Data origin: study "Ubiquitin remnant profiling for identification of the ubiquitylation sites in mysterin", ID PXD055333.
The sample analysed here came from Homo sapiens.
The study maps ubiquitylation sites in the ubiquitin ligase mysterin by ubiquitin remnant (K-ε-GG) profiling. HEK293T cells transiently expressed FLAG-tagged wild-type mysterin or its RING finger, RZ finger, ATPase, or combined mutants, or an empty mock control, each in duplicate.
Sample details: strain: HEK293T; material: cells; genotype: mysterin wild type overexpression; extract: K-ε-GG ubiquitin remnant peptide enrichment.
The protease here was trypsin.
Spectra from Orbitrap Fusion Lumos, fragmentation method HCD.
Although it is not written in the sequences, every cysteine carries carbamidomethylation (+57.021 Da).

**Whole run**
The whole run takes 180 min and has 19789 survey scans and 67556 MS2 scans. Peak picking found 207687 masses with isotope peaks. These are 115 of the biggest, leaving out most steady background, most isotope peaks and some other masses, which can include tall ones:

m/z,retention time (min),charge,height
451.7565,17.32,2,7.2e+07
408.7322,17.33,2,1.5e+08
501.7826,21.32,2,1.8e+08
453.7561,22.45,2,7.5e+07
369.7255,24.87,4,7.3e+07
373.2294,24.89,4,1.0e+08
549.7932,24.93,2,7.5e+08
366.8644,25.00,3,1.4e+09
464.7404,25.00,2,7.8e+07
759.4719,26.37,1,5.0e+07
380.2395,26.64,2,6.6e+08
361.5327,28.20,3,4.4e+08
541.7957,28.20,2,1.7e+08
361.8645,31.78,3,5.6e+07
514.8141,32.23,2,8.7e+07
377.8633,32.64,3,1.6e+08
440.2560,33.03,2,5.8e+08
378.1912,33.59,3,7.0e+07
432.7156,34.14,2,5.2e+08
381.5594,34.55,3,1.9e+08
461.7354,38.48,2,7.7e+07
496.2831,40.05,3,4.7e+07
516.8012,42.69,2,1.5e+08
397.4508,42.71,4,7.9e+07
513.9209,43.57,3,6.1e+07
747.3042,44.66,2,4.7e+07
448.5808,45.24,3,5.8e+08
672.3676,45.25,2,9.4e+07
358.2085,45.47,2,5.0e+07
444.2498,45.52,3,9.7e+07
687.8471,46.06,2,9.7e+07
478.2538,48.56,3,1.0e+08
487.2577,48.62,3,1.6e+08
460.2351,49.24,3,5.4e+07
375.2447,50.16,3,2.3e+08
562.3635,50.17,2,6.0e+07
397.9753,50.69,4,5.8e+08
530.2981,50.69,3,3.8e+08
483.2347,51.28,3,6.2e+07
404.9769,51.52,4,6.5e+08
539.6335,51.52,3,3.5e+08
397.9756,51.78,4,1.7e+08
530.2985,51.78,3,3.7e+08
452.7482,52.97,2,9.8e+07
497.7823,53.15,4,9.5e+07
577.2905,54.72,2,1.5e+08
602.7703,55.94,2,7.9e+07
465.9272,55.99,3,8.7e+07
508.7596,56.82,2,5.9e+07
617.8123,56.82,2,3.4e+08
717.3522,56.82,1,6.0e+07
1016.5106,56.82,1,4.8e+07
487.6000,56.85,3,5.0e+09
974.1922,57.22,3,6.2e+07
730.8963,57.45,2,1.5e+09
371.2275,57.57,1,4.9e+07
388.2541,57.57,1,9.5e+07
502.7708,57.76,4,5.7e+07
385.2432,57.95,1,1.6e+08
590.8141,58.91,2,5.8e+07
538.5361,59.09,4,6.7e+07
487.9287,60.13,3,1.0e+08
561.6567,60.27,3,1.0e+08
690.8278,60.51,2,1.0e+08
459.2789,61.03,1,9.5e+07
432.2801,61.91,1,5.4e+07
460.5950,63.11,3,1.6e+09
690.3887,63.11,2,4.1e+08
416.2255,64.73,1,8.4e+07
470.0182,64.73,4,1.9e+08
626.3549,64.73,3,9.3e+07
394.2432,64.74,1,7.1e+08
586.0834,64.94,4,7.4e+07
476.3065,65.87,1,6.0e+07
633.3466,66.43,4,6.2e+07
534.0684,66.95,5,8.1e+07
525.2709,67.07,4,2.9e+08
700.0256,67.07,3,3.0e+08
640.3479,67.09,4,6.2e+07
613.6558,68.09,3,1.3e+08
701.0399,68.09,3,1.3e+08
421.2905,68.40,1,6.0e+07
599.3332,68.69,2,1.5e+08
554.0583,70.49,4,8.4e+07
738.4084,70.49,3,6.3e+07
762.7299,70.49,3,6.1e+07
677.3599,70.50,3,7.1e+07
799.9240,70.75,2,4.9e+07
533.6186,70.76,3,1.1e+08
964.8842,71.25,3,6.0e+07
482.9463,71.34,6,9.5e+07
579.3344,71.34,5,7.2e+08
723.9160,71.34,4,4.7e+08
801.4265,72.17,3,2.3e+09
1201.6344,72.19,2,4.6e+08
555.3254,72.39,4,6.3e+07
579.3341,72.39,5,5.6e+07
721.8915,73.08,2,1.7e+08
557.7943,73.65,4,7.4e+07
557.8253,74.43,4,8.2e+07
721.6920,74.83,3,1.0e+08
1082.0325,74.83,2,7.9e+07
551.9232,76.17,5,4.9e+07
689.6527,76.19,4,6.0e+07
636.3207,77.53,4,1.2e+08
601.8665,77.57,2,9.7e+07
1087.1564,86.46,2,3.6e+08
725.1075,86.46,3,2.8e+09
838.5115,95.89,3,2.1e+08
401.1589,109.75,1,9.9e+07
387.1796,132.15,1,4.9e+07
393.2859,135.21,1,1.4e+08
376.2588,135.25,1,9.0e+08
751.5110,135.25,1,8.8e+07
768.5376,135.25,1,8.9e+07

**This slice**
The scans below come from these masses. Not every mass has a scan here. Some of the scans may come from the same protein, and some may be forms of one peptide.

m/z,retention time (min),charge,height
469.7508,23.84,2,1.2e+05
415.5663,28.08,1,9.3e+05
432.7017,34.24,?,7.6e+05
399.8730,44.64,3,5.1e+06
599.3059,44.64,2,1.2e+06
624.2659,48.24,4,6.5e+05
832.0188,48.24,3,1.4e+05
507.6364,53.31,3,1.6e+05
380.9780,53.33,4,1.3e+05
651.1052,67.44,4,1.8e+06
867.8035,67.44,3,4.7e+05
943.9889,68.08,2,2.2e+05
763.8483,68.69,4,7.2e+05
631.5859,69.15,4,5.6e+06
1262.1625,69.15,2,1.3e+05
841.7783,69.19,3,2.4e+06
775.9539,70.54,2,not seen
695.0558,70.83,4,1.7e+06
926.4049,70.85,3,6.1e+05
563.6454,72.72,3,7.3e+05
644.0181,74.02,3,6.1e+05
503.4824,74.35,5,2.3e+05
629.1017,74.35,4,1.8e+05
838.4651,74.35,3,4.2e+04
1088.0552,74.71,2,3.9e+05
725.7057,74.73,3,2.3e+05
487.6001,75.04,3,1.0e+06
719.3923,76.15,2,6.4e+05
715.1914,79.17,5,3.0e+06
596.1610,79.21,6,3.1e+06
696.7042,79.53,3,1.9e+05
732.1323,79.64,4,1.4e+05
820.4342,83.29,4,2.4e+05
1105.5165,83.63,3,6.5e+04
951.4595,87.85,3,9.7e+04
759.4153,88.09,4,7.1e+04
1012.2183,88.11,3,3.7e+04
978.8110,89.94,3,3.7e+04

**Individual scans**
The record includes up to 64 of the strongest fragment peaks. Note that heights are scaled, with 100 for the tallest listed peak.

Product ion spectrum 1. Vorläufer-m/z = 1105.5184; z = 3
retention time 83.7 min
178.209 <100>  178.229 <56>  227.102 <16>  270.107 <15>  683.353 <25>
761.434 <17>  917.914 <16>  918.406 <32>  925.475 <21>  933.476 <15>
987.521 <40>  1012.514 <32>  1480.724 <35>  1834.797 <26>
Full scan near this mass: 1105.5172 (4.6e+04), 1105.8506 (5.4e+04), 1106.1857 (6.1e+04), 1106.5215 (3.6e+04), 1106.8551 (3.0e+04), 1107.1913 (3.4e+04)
Proposed sequence: HGFELVELSPEELPEEDDDFPESTGVK[+114.0429]R, weak
Ion assignments:
  761.434 y6
  987.521 y8
  1834.797 y15
  917.914 y15^2
  683.353 b6
  925.475 b8
  1012.514 b9
  1480.724 b13
  227.102 b4-H2O^2

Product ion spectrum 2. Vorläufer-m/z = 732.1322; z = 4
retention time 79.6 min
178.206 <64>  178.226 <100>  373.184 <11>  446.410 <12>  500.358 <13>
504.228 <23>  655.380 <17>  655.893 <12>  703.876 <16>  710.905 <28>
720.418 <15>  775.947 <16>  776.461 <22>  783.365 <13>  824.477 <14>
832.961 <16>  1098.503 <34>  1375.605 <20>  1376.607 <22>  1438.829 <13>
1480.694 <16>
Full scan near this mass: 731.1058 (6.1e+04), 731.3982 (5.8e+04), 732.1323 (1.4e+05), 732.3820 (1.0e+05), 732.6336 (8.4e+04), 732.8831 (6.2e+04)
Proposed sequence: [-17.0265]-QLEDGRTLSDYNIQK[+114.0429]ESTLHLVLR, strong
Ion assignments:
  500.358 y4
  655.380 y10^2
  775.947 y12^2
  832.961 y13^2
  783.365 b7
  1098.503 b10
  1375.605 b12
  710.905 y11-NH3^2
  824.477 y13-NH3^2
  1376.607 b12 iso1

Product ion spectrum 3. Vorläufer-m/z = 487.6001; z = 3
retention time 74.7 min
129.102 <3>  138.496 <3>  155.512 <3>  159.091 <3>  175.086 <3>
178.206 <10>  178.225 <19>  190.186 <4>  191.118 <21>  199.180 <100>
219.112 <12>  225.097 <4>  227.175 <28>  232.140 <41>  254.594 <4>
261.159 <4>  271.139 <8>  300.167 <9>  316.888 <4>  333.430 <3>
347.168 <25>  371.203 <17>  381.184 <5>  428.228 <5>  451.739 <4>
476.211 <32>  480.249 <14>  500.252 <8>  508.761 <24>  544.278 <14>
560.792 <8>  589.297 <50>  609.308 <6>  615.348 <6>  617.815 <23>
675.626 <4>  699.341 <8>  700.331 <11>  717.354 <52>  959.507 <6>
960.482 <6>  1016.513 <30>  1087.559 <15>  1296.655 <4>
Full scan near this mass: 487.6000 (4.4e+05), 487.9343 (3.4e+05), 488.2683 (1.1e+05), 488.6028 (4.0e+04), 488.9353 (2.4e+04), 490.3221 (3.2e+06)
Proposed sequence: LIFAGK[+114.0429]QLEDGR, very strong
Ion assignments:
  232.140 y2
  347.168 y3
  476.211 y4
  589.297 y5
  717.354 y6
  480.249 y7^2
  1016.513 y8
  508.761 y8^2
  1087.559 y9
  544.278 y9^2
  617.815 y10^2
  227.175 b2
  699.341 y6-H2O
  700.331 y6-NH3
  500.252 y8-NH3^2
  199.180 a2
  191.118 int. FA-CO
  219.112 int. FA
  261.159 int. IF
  300.167 int. GK[+114.0429]
  371.203 int. K[+114.0429]Q
  428.228 int. GK[+114.0429]Q

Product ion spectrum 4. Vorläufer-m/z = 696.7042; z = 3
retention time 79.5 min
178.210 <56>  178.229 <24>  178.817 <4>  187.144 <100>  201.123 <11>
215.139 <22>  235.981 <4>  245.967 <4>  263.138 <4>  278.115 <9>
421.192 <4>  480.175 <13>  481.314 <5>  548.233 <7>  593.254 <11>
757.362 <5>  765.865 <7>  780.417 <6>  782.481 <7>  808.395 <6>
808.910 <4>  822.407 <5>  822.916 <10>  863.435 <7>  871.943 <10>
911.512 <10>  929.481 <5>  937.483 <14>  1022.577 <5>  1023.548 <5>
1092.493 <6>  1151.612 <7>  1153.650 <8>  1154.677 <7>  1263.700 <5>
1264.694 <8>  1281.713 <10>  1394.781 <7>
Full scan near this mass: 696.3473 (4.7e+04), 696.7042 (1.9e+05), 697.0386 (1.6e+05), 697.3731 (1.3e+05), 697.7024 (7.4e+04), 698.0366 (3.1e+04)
Proposed sequence: TLSDYNIQK[+114.0429]ESTLHLVL, very strong
Ion assignments:
  481.314 y4
  782.481 y7
  911.512 y8
  1153.650 y9
  1281.713 y10
  1394.781 y11
  937.483 y15^2
  215.139 b2
  929.481 b15^2
  1263.700 y10-H2O
  1264.694 y10-NH3
  187.144 a2
  201.123 int. LS
  278.115 int. YN
  480.175 int. SDYN

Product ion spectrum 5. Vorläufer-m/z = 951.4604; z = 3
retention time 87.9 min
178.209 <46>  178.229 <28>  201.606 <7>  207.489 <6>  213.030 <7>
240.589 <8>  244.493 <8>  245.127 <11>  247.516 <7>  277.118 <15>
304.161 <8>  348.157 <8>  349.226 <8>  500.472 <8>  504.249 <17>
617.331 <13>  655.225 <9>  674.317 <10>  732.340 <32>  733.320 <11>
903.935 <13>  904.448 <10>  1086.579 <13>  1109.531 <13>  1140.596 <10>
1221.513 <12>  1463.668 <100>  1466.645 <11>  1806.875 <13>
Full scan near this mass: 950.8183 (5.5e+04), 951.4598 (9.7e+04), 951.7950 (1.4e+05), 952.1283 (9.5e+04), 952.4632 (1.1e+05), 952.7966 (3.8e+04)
Proposed sequence: GVFEAIVDQSPFVPEETMEEQK[+114.0429]TK, weak; GVFEAIVDQSPFVPEETMEEQKTK[+114.0429], very weak
Localization is not certain.
Ion assignments, taking the likeliest candidate:
  1463.668 y11
  732.340 y11^2
  1806.875 y14
  903.935 y14^2
  304.161 b3
  504.249 b5
  617.331 b6
  1109.531 y18-H2O^2
  245.127 int. PF
  277.118 int. FE
  348.157 int. FEA

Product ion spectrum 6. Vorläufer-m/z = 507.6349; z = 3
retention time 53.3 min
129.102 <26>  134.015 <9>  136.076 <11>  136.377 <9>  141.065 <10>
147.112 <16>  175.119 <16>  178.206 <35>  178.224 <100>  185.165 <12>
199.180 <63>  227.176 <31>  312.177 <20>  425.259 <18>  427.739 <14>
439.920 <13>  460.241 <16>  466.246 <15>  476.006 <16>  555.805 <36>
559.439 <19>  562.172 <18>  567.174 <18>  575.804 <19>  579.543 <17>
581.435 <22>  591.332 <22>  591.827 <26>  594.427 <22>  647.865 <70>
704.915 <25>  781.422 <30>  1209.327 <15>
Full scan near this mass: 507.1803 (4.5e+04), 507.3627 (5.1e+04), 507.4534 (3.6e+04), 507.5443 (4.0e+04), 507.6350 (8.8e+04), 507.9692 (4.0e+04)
Proposed sequence: LLLASK[+114.0429]EQVLHR, very strong
Ion assignments:
  175.119 y1
  312.177 y2
  425.259 y3
  781.422 y6
  555.805 y8^2
  591.332 y9^2
  647.865 y10^2
  227.176 b2
  199.180 a2

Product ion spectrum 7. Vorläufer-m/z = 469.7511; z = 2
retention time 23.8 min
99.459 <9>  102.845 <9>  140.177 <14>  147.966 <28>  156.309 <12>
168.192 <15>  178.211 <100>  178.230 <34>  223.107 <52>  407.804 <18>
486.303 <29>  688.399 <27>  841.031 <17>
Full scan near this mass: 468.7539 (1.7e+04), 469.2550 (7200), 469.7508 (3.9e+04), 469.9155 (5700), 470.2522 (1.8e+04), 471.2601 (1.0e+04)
Proposed sequence: SYTTPK[+114.0429]K, moderate; SYTTPKK[+114.0429], very weak
Localization is not certain.
Ion assignments, taking the likeliest candidate:
  486.303 y3
  688.399 y5
  223.107 a2

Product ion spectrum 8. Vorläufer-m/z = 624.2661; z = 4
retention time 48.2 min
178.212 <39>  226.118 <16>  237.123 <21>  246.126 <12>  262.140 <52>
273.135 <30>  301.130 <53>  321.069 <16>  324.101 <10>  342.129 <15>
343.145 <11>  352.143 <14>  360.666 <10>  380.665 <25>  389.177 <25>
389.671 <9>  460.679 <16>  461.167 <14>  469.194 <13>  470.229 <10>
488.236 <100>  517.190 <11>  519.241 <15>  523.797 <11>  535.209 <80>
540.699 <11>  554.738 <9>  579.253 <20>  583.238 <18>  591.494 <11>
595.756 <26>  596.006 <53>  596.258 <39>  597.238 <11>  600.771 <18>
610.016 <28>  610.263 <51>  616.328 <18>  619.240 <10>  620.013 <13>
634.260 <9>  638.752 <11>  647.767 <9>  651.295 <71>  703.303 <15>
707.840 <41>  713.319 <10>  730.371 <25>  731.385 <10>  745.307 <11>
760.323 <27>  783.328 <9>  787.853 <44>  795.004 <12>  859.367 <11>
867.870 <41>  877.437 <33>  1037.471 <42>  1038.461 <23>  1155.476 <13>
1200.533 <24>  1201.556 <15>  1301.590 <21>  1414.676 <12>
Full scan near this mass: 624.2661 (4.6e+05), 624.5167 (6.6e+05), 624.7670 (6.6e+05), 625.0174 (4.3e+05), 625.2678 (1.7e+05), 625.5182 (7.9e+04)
Proposed sequence: HYCGK[+114.0429]CCLTYCFNKPEDK, very strong
Ion assignments:
  262.140 y2
  488.236 y4
  616.328 y5
  730.371 y6
  877.437 y7
  1037.471 y8
  519.241 y8^2
  1200.533 y9
  600.771 y9^2
  1301.590 y10
  651.295 y10^2
  1414.676 y11
  707.840 y11^2
  787.853 y12^2
  867.870 y13^2
  301.130 b2
  461.167 b3
  760.323 b5
  380.665 b5^2
  460.679 b6^2
  540.699 b7^2
  597.238 b8^2
  647.767 b9^2
  783.328 b17^3
  470.229 y4-H2O
  859.367 y13-NH3^2
  638.752 b9-H2O^2
  273.135 a2
  620.013 prec-NH3^4
  321.069 int. CC
  324.101 int. YC
  342.129 int. PED

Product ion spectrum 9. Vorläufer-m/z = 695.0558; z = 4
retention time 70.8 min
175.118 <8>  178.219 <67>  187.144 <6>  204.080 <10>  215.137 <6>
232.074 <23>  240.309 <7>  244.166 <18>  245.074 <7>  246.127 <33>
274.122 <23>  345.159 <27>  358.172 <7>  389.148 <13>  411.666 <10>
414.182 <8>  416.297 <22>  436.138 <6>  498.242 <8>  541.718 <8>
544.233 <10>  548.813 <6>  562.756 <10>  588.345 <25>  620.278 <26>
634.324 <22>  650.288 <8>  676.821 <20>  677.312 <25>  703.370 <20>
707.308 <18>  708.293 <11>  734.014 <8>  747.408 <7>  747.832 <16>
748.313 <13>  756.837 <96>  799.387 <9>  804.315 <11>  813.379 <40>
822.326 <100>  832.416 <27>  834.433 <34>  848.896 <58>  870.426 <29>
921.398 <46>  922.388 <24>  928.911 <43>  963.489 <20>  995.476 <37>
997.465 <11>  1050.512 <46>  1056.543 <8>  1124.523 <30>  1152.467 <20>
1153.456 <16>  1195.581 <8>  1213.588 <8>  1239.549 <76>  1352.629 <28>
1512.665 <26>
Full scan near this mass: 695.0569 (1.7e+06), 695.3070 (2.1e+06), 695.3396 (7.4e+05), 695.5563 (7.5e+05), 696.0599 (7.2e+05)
Proposed sequence: K[+114.0429]GDEYDVCAICLDEYEDGDKLR, very strong
Ion assignments:
  175.118 y1
  416.297 y3
  588.345 y5
  703.370 y6
  832.416 y7
  995.476 y8
  498.242 y8^2
  1124.523 y9
  1239.549 y10
  620.278 y10^2
  1352.629 y11
  676.821 y11^2
  1512.665 y12
  756.837 y12^2
  813.379 y13^2
  848.896 y14^2
  928.911 y15^2
  544.233 b4
  707.308 b5
  822.326 b6
  411.666 b6^2
  921.398 b7
  1152.467 b9
  747.832 y12-H2O^2
  748.313 y12-NH3^2
  804.315 b6-H2O
  204.080 int. CA-CO
  232.074 int. CA
  245.074 int. DE
  246.127 int. IC-CO
  274.122 int. IC
  345.159 int. CAI
  389.148 int. CLD

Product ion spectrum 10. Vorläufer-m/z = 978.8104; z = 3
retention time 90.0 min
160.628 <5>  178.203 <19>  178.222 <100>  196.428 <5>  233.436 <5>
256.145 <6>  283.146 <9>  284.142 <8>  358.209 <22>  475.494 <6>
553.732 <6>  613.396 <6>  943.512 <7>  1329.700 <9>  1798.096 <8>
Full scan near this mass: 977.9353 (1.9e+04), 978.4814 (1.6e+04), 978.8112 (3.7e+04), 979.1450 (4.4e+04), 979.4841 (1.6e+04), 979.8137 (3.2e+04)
Proposed sequence: FYPWTIDNK[+114.0429]YYSADINLCVVPNK, weak
Ion assignments:
  358.209 y3
  943.512 y8
  1329.700 y12
  283.146 a2

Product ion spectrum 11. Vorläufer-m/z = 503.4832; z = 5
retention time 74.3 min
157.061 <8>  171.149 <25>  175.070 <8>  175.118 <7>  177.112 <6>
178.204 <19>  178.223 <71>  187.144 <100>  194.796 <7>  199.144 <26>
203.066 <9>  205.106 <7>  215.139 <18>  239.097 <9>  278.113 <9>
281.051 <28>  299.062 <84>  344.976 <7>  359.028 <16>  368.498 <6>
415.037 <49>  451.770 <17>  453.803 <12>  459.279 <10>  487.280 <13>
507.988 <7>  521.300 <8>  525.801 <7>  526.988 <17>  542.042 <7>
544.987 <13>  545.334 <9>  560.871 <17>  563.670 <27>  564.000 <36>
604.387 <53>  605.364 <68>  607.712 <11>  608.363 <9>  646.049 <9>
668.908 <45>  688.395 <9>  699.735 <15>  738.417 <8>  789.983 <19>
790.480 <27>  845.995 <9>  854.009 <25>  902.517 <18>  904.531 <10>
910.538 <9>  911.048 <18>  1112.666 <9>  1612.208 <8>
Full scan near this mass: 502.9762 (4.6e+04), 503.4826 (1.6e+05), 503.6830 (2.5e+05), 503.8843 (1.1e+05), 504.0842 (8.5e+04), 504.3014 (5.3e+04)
Proposed sequence: TLSDYNIQK[+114.0429]ESTLHLVLRLR, very strong
Ion assignments:
  175.118 y1
  453.803 y7^2
  560.871 y9^2
  604.387 y10^2
  668.908 y11^2
  789.983 y12^2
  526.988 y12^3
  854.009 y13^2
  910.538 y14^2
  699.735 y16^3
  215.139 b2
  187.144 a2
  790.480 y12^2 iso1

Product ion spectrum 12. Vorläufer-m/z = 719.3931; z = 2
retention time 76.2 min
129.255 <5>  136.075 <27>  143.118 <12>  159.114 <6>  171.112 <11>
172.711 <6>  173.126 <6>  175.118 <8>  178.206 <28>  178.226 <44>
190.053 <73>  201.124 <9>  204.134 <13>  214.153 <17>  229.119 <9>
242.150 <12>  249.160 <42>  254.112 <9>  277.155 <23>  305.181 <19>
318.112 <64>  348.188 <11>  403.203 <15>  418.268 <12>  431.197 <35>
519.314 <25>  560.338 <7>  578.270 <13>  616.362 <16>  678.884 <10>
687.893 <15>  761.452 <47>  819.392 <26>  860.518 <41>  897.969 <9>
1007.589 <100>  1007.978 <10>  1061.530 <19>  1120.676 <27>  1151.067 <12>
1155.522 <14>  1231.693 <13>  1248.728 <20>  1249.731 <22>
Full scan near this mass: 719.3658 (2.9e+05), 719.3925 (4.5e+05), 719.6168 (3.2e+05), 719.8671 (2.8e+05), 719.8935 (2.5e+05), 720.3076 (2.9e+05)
Proposed sequence: [+42.0106]-M[+15.9949]QIFVK[+114.0429]TLTGK, very strong
Ion assignments:
  204.134 y2
  305.181 y3
  418.268 y4
  519.314 y5
  761.452 y6
  860.518 y7
  1007.589 y8
  1120.676 y9
  1248.728 y10
  190.053 b1
  318.112 b2
  431.197 b3
  578.270 b4
  1231.693 y10-NH3
  616.362 y10-NH3^2
  254.112 b2-CH4SO
  403.203 a3
  214.153 int. QI-CO
  242.150 int. QI
  1249.731 y10 iso1

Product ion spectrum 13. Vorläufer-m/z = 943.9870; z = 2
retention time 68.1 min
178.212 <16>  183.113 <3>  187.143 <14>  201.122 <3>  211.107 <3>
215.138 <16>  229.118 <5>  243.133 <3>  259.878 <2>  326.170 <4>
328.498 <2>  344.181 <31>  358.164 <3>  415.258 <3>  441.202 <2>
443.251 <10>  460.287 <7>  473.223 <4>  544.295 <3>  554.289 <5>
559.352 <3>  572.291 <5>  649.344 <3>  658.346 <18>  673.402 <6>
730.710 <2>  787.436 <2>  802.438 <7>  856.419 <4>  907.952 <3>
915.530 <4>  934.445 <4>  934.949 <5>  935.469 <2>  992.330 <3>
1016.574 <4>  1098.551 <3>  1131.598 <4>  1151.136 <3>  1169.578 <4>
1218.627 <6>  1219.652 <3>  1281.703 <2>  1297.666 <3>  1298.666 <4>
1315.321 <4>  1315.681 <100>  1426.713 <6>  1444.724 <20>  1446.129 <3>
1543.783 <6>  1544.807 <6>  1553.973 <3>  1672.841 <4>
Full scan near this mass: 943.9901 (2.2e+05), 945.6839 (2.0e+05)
Proposed sequence: TLEVEPSDTIENVK[+114.0429]AK, very strong
Ion assignments:
  460.287 y3
  559.352 y4
  673.402 y5
  802.438 y6
  915.530 y7
  1016.574 y8
  1131.598 y9
  1218.627 y10
  1315.681 y11
  658.346 y11^2
  1444.724 y12
  1543.783 y13
  1672.841 y14
  215.138 b2
  344.181 b3
  443.251 b4
  572.291 b5
  201.122 y2-NH3
  1297.666 y11-H2O
  1298.666 y11-NH3
  649.344 y11-H2O^2
  1426.713 y12-H2O
  326.170 b3-H2O
  187.143 a2
  544.295 a5
  935.469 prec-NH3^2
  211.107 int. EV-H2O
  229.118 int. EV
  243.133 int. LE

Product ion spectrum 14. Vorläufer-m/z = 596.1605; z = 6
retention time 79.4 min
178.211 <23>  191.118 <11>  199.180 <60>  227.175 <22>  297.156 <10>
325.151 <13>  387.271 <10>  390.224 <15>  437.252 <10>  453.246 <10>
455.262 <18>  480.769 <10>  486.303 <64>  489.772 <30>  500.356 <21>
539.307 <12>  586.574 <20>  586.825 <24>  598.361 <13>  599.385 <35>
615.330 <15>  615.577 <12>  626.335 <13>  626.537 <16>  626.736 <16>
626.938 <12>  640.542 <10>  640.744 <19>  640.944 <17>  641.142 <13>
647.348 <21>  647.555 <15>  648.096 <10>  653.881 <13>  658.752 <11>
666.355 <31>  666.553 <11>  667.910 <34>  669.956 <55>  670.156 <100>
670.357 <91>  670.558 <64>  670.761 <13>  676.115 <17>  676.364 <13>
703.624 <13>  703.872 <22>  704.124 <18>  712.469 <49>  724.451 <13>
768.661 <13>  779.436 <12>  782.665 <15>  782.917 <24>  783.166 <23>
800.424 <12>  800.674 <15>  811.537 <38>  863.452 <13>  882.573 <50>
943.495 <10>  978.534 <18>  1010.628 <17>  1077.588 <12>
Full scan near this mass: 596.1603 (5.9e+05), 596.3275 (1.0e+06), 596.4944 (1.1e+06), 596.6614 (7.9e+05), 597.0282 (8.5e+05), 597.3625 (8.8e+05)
Proposed sequence: LIFAGK[+114.0429]QLEDGRTLSDYNIQKESTLHLVLR, weak
Ion assignments:
  387.271 y3
  500.356 y4
  598.361 y10^2
  943.495 y24^3
  227.175 b2
  615.330 b10^2
  653.881 y11-NH3^2
  199.180 a2

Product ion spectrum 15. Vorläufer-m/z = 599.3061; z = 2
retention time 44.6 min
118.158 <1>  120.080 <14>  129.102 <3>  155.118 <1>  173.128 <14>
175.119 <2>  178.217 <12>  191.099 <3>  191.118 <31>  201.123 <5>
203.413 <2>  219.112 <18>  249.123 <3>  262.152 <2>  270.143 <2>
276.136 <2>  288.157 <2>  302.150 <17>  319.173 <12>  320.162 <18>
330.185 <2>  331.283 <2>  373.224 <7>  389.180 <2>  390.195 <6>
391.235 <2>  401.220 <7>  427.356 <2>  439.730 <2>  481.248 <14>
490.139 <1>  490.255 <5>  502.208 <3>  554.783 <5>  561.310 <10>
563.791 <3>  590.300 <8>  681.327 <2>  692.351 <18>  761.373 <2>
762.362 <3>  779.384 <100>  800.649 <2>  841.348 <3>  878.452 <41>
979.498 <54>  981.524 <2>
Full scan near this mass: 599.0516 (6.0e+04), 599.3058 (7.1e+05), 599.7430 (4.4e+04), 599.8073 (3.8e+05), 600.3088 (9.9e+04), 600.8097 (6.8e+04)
Proposed sequence: AFTVSMK[+114.0429]GSR, very strong
Ion assignments:
  175.119 y1
  262.152 y2
  319.173 y3
  561.310 y4
  692.351 y5
  779.384 y6
  390.195 y6^2
  878.452 y7
  439.730 y7^2
  979.498 y8
  490.255 y8^2
  563.791 y9^2
  219.112 b2
  320.162 b3
  761.373 y6-H2O
  762.362 y6-NH3
  481.248 y8-H2O^2
  554.783 y9-H2O^2
  302.150 b3-H2O
  401.220 b4-H2O
  191.118 a2
  590.300 prec-H2O^2
  173.128 int. TV-CO
  201.123 int. TV
  249.123 int. FT
  270.143 int. TVS-H2O
  288.157 int. TVS
  120.080 imm. F

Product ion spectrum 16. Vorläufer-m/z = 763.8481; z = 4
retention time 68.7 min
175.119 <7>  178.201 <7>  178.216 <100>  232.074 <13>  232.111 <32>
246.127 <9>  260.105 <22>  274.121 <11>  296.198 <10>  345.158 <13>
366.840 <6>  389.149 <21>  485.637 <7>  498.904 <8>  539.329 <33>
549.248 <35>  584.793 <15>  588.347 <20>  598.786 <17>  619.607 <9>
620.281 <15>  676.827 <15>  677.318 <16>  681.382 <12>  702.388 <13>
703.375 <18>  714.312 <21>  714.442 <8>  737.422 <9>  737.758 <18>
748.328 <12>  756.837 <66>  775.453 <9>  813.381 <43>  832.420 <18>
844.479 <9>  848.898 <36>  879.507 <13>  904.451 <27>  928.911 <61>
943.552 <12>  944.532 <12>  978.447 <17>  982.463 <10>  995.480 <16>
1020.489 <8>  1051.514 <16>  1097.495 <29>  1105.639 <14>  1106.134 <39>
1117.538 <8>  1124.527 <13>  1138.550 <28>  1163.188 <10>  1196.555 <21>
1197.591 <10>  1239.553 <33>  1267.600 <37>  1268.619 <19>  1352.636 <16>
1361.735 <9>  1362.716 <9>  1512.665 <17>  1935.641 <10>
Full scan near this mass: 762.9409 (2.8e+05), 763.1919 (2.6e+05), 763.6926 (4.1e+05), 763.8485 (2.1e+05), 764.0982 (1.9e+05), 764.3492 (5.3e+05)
Compared with scan 9, this peptide measures about 275.17 Da heavier. The peaks in common include that scan's y10^2, y11, y11^2, y12, y12^2, y13^2, y14^2 and y15^2. Shifted by that mass, divided by the ion's charge: that scan's b5 to 982.463 (b7 here), b6 to 1097.495 (b8 here), b6^2 to 549.248 (b8^2 here), b7 to 1196.555 (b9 here).
Proposed sequence: FK[+114.0429]KGDEYDVCAICLDEYEDGDKLR, weak; FKK[+114.0429]GDEYDVCAICLDEYEDGDKLR, weak
Localization is not certain.
Ion assignments, taking the likeliest candidate:
  175.119 y1
  588.347 y5
  703.375 y6
  832.420 y7
  995.480 y8
  1124.527 y9
  1239.553 y10
  620.281 y10^2
  1352.636 y11
  676.827 y11^2
  1512.665 y12
  756.837 y12^2
  813.381 y13^2
  848.898 y14^2
  928.911 y15^2
  619.607 y15^3
  978.447 y16^2
  982.463 b7
  1097.495 b8
  549.248 b8^2
  1196.555 b9
  598.786 b9^2
  714.312 b11^2
  748.328 y12-NH3^2
  232.074 int. CA
  232.111 int. VC-CO
  246.127 int. IC-CO
  260.105 int. VC
  274.121 int. IC
  345.158 int. CAI
  389.149 int. CLD

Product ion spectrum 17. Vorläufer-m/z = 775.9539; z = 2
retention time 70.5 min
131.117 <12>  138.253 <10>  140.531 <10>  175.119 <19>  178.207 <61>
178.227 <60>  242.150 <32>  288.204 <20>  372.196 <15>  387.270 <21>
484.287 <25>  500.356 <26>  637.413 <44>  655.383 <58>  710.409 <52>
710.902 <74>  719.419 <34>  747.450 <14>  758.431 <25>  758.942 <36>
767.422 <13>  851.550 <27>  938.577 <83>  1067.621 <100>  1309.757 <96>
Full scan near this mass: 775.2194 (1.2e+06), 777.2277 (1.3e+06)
Proposed sequence: IQK[+114.0429]ESTLHLVLR, very strong
Ion assignments:
  175.119 y1
  288.204 y2
  387.270 y3
  500.356 y4
  637.413 y5
  851.550 y7
  938.577 y8
  1067.621 y9
  1309.757 y10
  655.383 y10^2
  719.419 y11^2
  242.150 b2
  484.287 b3
  710.409 y11-H2O^2
  710.902 y11-NH3^2

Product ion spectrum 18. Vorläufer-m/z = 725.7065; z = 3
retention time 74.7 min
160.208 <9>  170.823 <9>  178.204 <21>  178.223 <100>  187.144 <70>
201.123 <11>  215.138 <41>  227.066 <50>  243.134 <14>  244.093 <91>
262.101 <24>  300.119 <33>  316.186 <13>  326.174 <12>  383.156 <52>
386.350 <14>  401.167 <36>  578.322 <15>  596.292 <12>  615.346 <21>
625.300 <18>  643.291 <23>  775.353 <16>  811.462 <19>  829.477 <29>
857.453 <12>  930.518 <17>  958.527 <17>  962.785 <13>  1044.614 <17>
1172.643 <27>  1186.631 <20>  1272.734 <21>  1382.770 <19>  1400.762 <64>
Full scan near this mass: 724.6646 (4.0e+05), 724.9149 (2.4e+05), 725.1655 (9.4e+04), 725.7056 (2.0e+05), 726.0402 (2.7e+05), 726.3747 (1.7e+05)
Proposed sequence: TLTGK[+114.0429]TITLEVEPSDTIEN, strong
Ion assignments:
  262.101 y2
  775.353 y7
  215.138 b2
  316.186 b3
  615.346 b5
  829.477 b7
  930.518 b8
  1172.643 b10
  1400.762 b12
  244.093 y2-H2O
  811.462 b7-H2O
  578.322 b10-NH3^2
  187.144 a2
  243.134 int. LE
  300.119 int. PSD
  401.167 int. PSDT
  643.291 int. PSDTIE

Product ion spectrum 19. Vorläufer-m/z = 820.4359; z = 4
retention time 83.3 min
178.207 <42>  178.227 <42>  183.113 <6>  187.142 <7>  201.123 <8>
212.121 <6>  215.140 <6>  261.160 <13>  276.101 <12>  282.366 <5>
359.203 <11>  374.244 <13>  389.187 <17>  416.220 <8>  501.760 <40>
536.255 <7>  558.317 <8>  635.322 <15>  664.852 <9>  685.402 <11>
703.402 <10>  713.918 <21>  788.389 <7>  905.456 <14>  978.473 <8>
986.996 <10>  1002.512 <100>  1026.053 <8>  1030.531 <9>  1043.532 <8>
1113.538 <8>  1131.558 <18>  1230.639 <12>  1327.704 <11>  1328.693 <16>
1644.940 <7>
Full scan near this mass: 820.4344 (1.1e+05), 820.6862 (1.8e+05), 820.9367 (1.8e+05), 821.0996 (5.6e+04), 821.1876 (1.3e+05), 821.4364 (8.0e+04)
Proposed sequence: M[+15.9949]QIFVK[+114.0429]TLTGK[+114.0429]TITLEVEPSDTIENVK, very weak
Ion assignments:
  703.402 y6
  905.456 y8
  1002.512 y9
  501.760 y9^2
  1131.558 y10
  1230.639 y11
  276.101 b2
  389.187 b3
  536.255 b4
  635.322 b5
  1113.538 y10-H2O
  215.140 int. TL
  261.160 int. IF

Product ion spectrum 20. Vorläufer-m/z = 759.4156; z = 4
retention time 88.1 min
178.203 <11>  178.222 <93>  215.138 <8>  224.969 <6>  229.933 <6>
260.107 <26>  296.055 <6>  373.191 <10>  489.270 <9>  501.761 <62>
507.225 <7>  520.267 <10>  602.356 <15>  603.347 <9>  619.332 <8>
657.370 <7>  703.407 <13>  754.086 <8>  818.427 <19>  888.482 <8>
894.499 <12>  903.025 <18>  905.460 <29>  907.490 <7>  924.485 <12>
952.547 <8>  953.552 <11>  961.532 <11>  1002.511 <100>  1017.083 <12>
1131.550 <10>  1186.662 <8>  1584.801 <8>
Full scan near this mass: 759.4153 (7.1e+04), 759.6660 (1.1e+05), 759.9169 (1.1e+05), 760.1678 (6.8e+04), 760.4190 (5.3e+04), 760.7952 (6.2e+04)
Proposed sequence: MQIFVKTLTGKTITLEVEPSDTIENVK, strong
Ion assignments:
  489.270 y4
  602.356 y5
  703.407 y6
  818.427 y7
  905.460 y8
  1002.511 y9
  501.761 y9^2
  1131.550 y10
  260.107 b2
  373.191 b3
  520.267 b4
  619.332 b5
  903.025 b16^2
  952.547 b17^2
  1017.083 b18^2
  894.499 b16-NH3^2
  215.138 int. TL

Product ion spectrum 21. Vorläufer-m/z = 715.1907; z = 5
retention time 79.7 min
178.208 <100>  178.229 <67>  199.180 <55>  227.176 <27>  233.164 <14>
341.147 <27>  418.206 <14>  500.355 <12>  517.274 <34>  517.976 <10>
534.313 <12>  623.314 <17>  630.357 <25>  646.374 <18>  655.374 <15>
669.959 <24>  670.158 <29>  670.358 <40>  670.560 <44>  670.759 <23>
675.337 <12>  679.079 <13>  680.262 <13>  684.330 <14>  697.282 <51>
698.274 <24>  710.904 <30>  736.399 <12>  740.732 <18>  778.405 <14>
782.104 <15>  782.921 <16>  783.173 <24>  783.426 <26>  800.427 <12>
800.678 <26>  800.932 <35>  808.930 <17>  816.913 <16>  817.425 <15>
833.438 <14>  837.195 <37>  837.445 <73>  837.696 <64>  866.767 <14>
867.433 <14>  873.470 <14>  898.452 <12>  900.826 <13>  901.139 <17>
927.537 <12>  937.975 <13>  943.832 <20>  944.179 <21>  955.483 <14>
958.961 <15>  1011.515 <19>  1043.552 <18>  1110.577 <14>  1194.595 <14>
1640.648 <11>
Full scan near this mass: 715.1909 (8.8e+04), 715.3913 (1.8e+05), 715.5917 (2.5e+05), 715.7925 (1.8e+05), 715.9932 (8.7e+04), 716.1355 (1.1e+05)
Proposed sequence: LIFAGKQLEDGRTLSDYNIQK[+114.0429]ESTLHLVLR, very weak; LIFAGK[+114.0429]QLEDGRTLSDYNIQKESTLHLVLR, very weak
Localization is not certain.
Ion assignments, taking the likeliest candidate:
  500.355 y4
  534.313 y9^2
  655.374 y10^2
  901.139 y22^3
  669.959 y28^5
  227.176 b2
  1011.515 b18^2
  646.374 y10-H2O^2
  710.904 y11-NH3^2
  199.180 a2
  670.158 y28^5 iso1
  670.358 y28^5 iso2
  670.560 y28^5 iso3

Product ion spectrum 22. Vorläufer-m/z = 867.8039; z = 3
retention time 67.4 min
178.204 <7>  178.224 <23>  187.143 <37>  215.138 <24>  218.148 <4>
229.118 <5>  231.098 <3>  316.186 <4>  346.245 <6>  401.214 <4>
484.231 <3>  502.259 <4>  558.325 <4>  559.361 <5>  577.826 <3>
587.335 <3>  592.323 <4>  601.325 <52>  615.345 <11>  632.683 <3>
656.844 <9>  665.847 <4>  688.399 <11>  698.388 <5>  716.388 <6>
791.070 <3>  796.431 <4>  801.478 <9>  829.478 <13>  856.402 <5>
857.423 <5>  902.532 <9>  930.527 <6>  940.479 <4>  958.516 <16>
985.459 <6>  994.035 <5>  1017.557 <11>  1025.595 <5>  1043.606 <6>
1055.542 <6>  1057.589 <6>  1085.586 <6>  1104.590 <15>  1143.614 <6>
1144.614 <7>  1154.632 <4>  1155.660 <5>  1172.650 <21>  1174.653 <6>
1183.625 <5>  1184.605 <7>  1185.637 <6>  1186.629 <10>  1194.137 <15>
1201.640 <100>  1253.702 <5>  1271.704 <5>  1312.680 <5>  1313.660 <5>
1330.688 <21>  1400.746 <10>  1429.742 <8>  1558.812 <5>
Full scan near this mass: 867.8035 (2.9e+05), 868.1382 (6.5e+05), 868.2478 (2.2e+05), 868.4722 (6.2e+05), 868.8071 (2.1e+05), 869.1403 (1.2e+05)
Compared with scan 18, this peptide measures about 426.29 Da heavier. Shared peaks include scan 18's b2, b3, b5, b7, b8 and b10. Moved by the same mass: that scan's y2 to 688.399 (y6 here), y7 to 1201.640 (y11 here).
Proposed sequence: TLTGK[+114.0429]TITLEVEPSDTIENVKAK, very strong
Ion assignments:
  218.148 y2
  346.245 y3
  559.361 y5
  688.399 y6
  801.478 y7
  902.532 y8
  1017.557 y9
  1104.590 y10
  1201.640 y11
  601.325 y11^2
  1330.688 y12
  665.847 y12^2
  1429.742 y13
  1558.812 y14
  994.035 y18^2
  1143.614 y20^2
  1194.137 y21^2
  796.431 y21^3
  215.138 b2
  316.186 b3
  615.345 b5
  716.388 b6
  829.478 b7
  930.527 b8
  1043.606 b9
  1172.650 b10
  1183.625 y11-H2O
  1184.605 y11-NH3
  592.323 y11-H2O^2
  1312.680 y12-H2O
  1313.660 y12-NH3
  656.844 y12-H2O^2
  1185.637 y21-NH3^2
  698.388 b6-H2O
  1025.595 b9-H2O
  1154.632 b10-H2O
  577.826 b10-H2O^2
  1253.702 b11-H2O
  187.143 a2
  229.118 int. EV
  401.214 int. TGK[+114.0429]
  502.259 int. TGK[+114.0429]T
  558.325 int. K[+114.0429]TIT

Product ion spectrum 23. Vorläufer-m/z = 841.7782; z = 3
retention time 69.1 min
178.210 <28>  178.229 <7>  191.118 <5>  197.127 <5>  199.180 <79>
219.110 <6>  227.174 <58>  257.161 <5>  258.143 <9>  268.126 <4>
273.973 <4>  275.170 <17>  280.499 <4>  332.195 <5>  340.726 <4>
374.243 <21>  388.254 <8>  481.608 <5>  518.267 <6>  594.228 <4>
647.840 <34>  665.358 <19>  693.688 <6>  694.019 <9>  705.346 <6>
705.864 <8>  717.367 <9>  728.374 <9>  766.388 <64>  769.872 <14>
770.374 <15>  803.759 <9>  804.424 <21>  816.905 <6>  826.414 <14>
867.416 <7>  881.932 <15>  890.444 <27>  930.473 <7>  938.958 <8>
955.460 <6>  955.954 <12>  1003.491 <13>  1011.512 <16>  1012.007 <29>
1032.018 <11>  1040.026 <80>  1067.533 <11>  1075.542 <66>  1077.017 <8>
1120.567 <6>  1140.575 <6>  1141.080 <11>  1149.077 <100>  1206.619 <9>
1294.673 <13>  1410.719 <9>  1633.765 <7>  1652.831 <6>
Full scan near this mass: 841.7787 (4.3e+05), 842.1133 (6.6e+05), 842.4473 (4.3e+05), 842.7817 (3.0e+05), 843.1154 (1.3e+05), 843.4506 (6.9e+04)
Compared with scan 3, this peptide measures about 1062.53 Da heavier. The peaks in common include scan 3's b2. Moved by the same mass, divided by the ion's charge: scan 3's y2 to 1294.673 (y11 here), y8^2 to 1040.026 (y17^2 here), y9^2 to 1075.542 (y18^2 here), y10^2 to 1149.077 (y19^2 here).
Proposed sequence: LIFAGK[+114.0429]QLEDGRTLSDYNIQK, very strong
Ion assignments:
  275.170 y2
  388.254 y3
  665.358 y5
  867.416 y7
  1294.673 y11
  647.840 y11^2
  705.346 y12^2
  769.872 y13^2
  826.414 y14^2
  890.444 y15^2
  1040.026 y17^2
  1075.542 y18^2
  717.367 y18^3
  1149.077 y19^2
  766.388 y19^3
  227.174 b2
  374.243 b3
  1011.512 b17^2
  257.161 y2-H2O
  258.143 y2-NH3
  881.932 y15-NH3^2
  199.180 a2
  191.118 int. FA-CO
  219.110 int. FA
  332.195 int. IFA
  518.267 int. FAGK[+114.0429]
  770.374 y13^2 iso1
  1012.007 b17^2 iso1

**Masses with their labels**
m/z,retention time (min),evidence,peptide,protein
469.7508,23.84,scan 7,SYTTPK[+114.0429]K (site uncertain),RPS27A
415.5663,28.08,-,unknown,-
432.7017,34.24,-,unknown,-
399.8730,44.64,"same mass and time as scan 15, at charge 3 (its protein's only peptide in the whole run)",AFTVSMK[+114.0429]GSR,NPC1 (rests on one peptide)
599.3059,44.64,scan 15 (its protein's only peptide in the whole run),AFTVSMK[+114.0429]GSR,NPC1 (rests on one peptide)
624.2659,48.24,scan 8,HYCGK[+114.0429]CCLTYCFNKPEDK,RPS27A
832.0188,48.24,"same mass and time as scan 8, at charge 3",HYCGK[+114.0429]CCLTYCFNKPEDK,RPS27A
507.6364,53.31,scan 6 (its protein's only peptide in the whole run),LLLASK[+114.0429]EQVLHR,RNF10 (rests on one peptide)
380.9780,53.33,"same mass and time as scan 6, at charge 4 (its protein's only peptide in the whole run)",LLLASK[+114.0429]EQVLHR,RNF10 (rests on one peptide)
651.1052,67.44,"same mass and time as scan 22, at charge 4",TLTGK[+114.0429]TITLEVEPSDTIENVKAK,RPS27A (or a close relative)
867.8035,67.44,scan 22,TLTGK[+114.0429]TITLEVEPSDTIENVKAK,RPS27A (or a close relative)
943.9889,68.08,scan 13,TLEVEPSDTIENVK[+114.0429]AK,RPS27A (or a close relative)
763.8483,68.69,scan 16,FK[+114.0429]KGDEYDVCAICLDEYEDGDKLR (site uncertain),RNF13
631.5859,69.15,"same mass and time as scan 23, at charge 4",LIFAGK[+114.0429]QLEDGRTLSDYNIQK,RPS27A (or a close relative)
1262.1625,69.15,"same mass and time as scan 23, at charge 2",LIFAGK[+114.0429]QLEDGRTLSDYNIQK,RPS27A (or a close relative)
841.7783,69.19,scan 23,LIFAGK[+114.0429]QLEDGRTLSDYNIQK,RPS27A (or a close relative)
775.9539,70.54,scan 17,IQK[+114.0429]ESTLHLVLR,RPS27A (or a close relative)
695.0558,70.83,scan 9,K[+114.0429]GDEYDVCAICLDEYEDGDKLR,RNF13
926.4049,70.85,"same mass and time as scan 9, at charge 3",K[+114.0429]GDEYDVCAICLDEYEDGDKLR,RNF13
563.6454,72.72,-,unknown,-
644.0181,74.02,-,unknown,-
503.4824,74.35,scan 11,TLSDYNIQK[+114.0429]ESTLHLVLRLR,RPS27A (or a close relative)
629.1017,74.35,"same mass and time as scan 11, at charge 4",TLSDYNIQK[+114.0429]ESTLHLVLRLR,RPS27A (or a close relative)
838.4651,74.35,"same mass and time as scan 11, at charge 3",TLSDYNIQK[+114.0429]ESTLHLVLRLR,RPS27A (or a close relative)
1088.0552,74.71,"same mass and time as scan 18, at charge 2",TLTGK[+114.0429]TITLEVEPSDTIEN,RPS27A (or a close relative)
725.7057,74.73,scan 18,TLTGK[+114.0429]TITLEVEPSDTIEN,RPS27A (or a close relative)
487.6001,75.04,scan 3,LIFAGK[+114.0429]QLEDGR,RPS27A (or a close relative)
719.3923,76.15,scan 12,[+42.0106]-M[+15.9949]QIFVK[+114.0429]TLTGK,RPS27A (or a close relative)
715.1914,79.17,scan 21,LIFAGKQLEDGRTLSDYNIQK[+114.0429]ESTLHLVLR (only a guess),"RPS27A (or a close relative), if the peptide is right"
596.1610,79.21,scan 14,LIFAGK[+114.0429]QLEDGRTLSDYNIQKESTLHLVLR (uncertain),"RPS27A (or a close relative), if the peptide is right"
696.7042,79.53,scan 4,TLSDYNIQK[+114.0429]ESTLHLVL,RPS27A (or a close relative)
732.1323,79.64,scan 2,[-17.0265]-QLEDGRTLSDYNIQK[+114.0429]ESTLHLVLR,RPS27A (or a close relative)
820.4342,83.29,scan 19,M[+15.9949]QIFVK[+114.0429]TLTGK[+114.0429]TITLEVEPSDTIENVK (only a guess),"RPS27A (or a close relative), if the peptide is right"
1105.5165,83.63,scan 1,HGFELVELSPEELPEEDDDFPESTGVK[+114.0429]R (uncertain),"AAGAB, if the peptide is right"
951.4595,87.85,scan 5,GVFEAIVDQSPFVPEETMEEQK[+114.0429]TK (uncertain),"RRP1B, if the peptide is right"
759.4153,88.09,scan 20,MQIFVKTLTGKTITLEVEPSDTIENVK,RPS27A (or a close relative)
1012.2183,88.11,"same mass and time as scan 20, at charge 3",MQIFVKTLTGKTITLEVEPSDTIENVK,RPS27A (or a close relative)
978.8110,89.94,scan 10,FYPWTIDNK[+114.0429]YYSADINLCVVPNK (uncertain),"AAGAB, if the peptide is right"

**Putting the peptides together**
- Scans 2, 3, 4, 7, 8, 11, 12, 13, 17, 18, 20, 22 and 23: 13 peptides of Ubiquitin-ribosomal protein eS31 fusion protein (RPS27A, P62979). These scans cover residues 1-29, 43-74, 84-90 and 139-156 of its 156 residues. 11 of the peptides could also come from a close relative. Scans 14, 19 and 21 may belong here too.
- Scans 9 and 16: 2 peptides of E3 ubiquitin-protein ligase RNF13 (RNF13, O43567). These scans cover residues 231-254 of its 381 residues.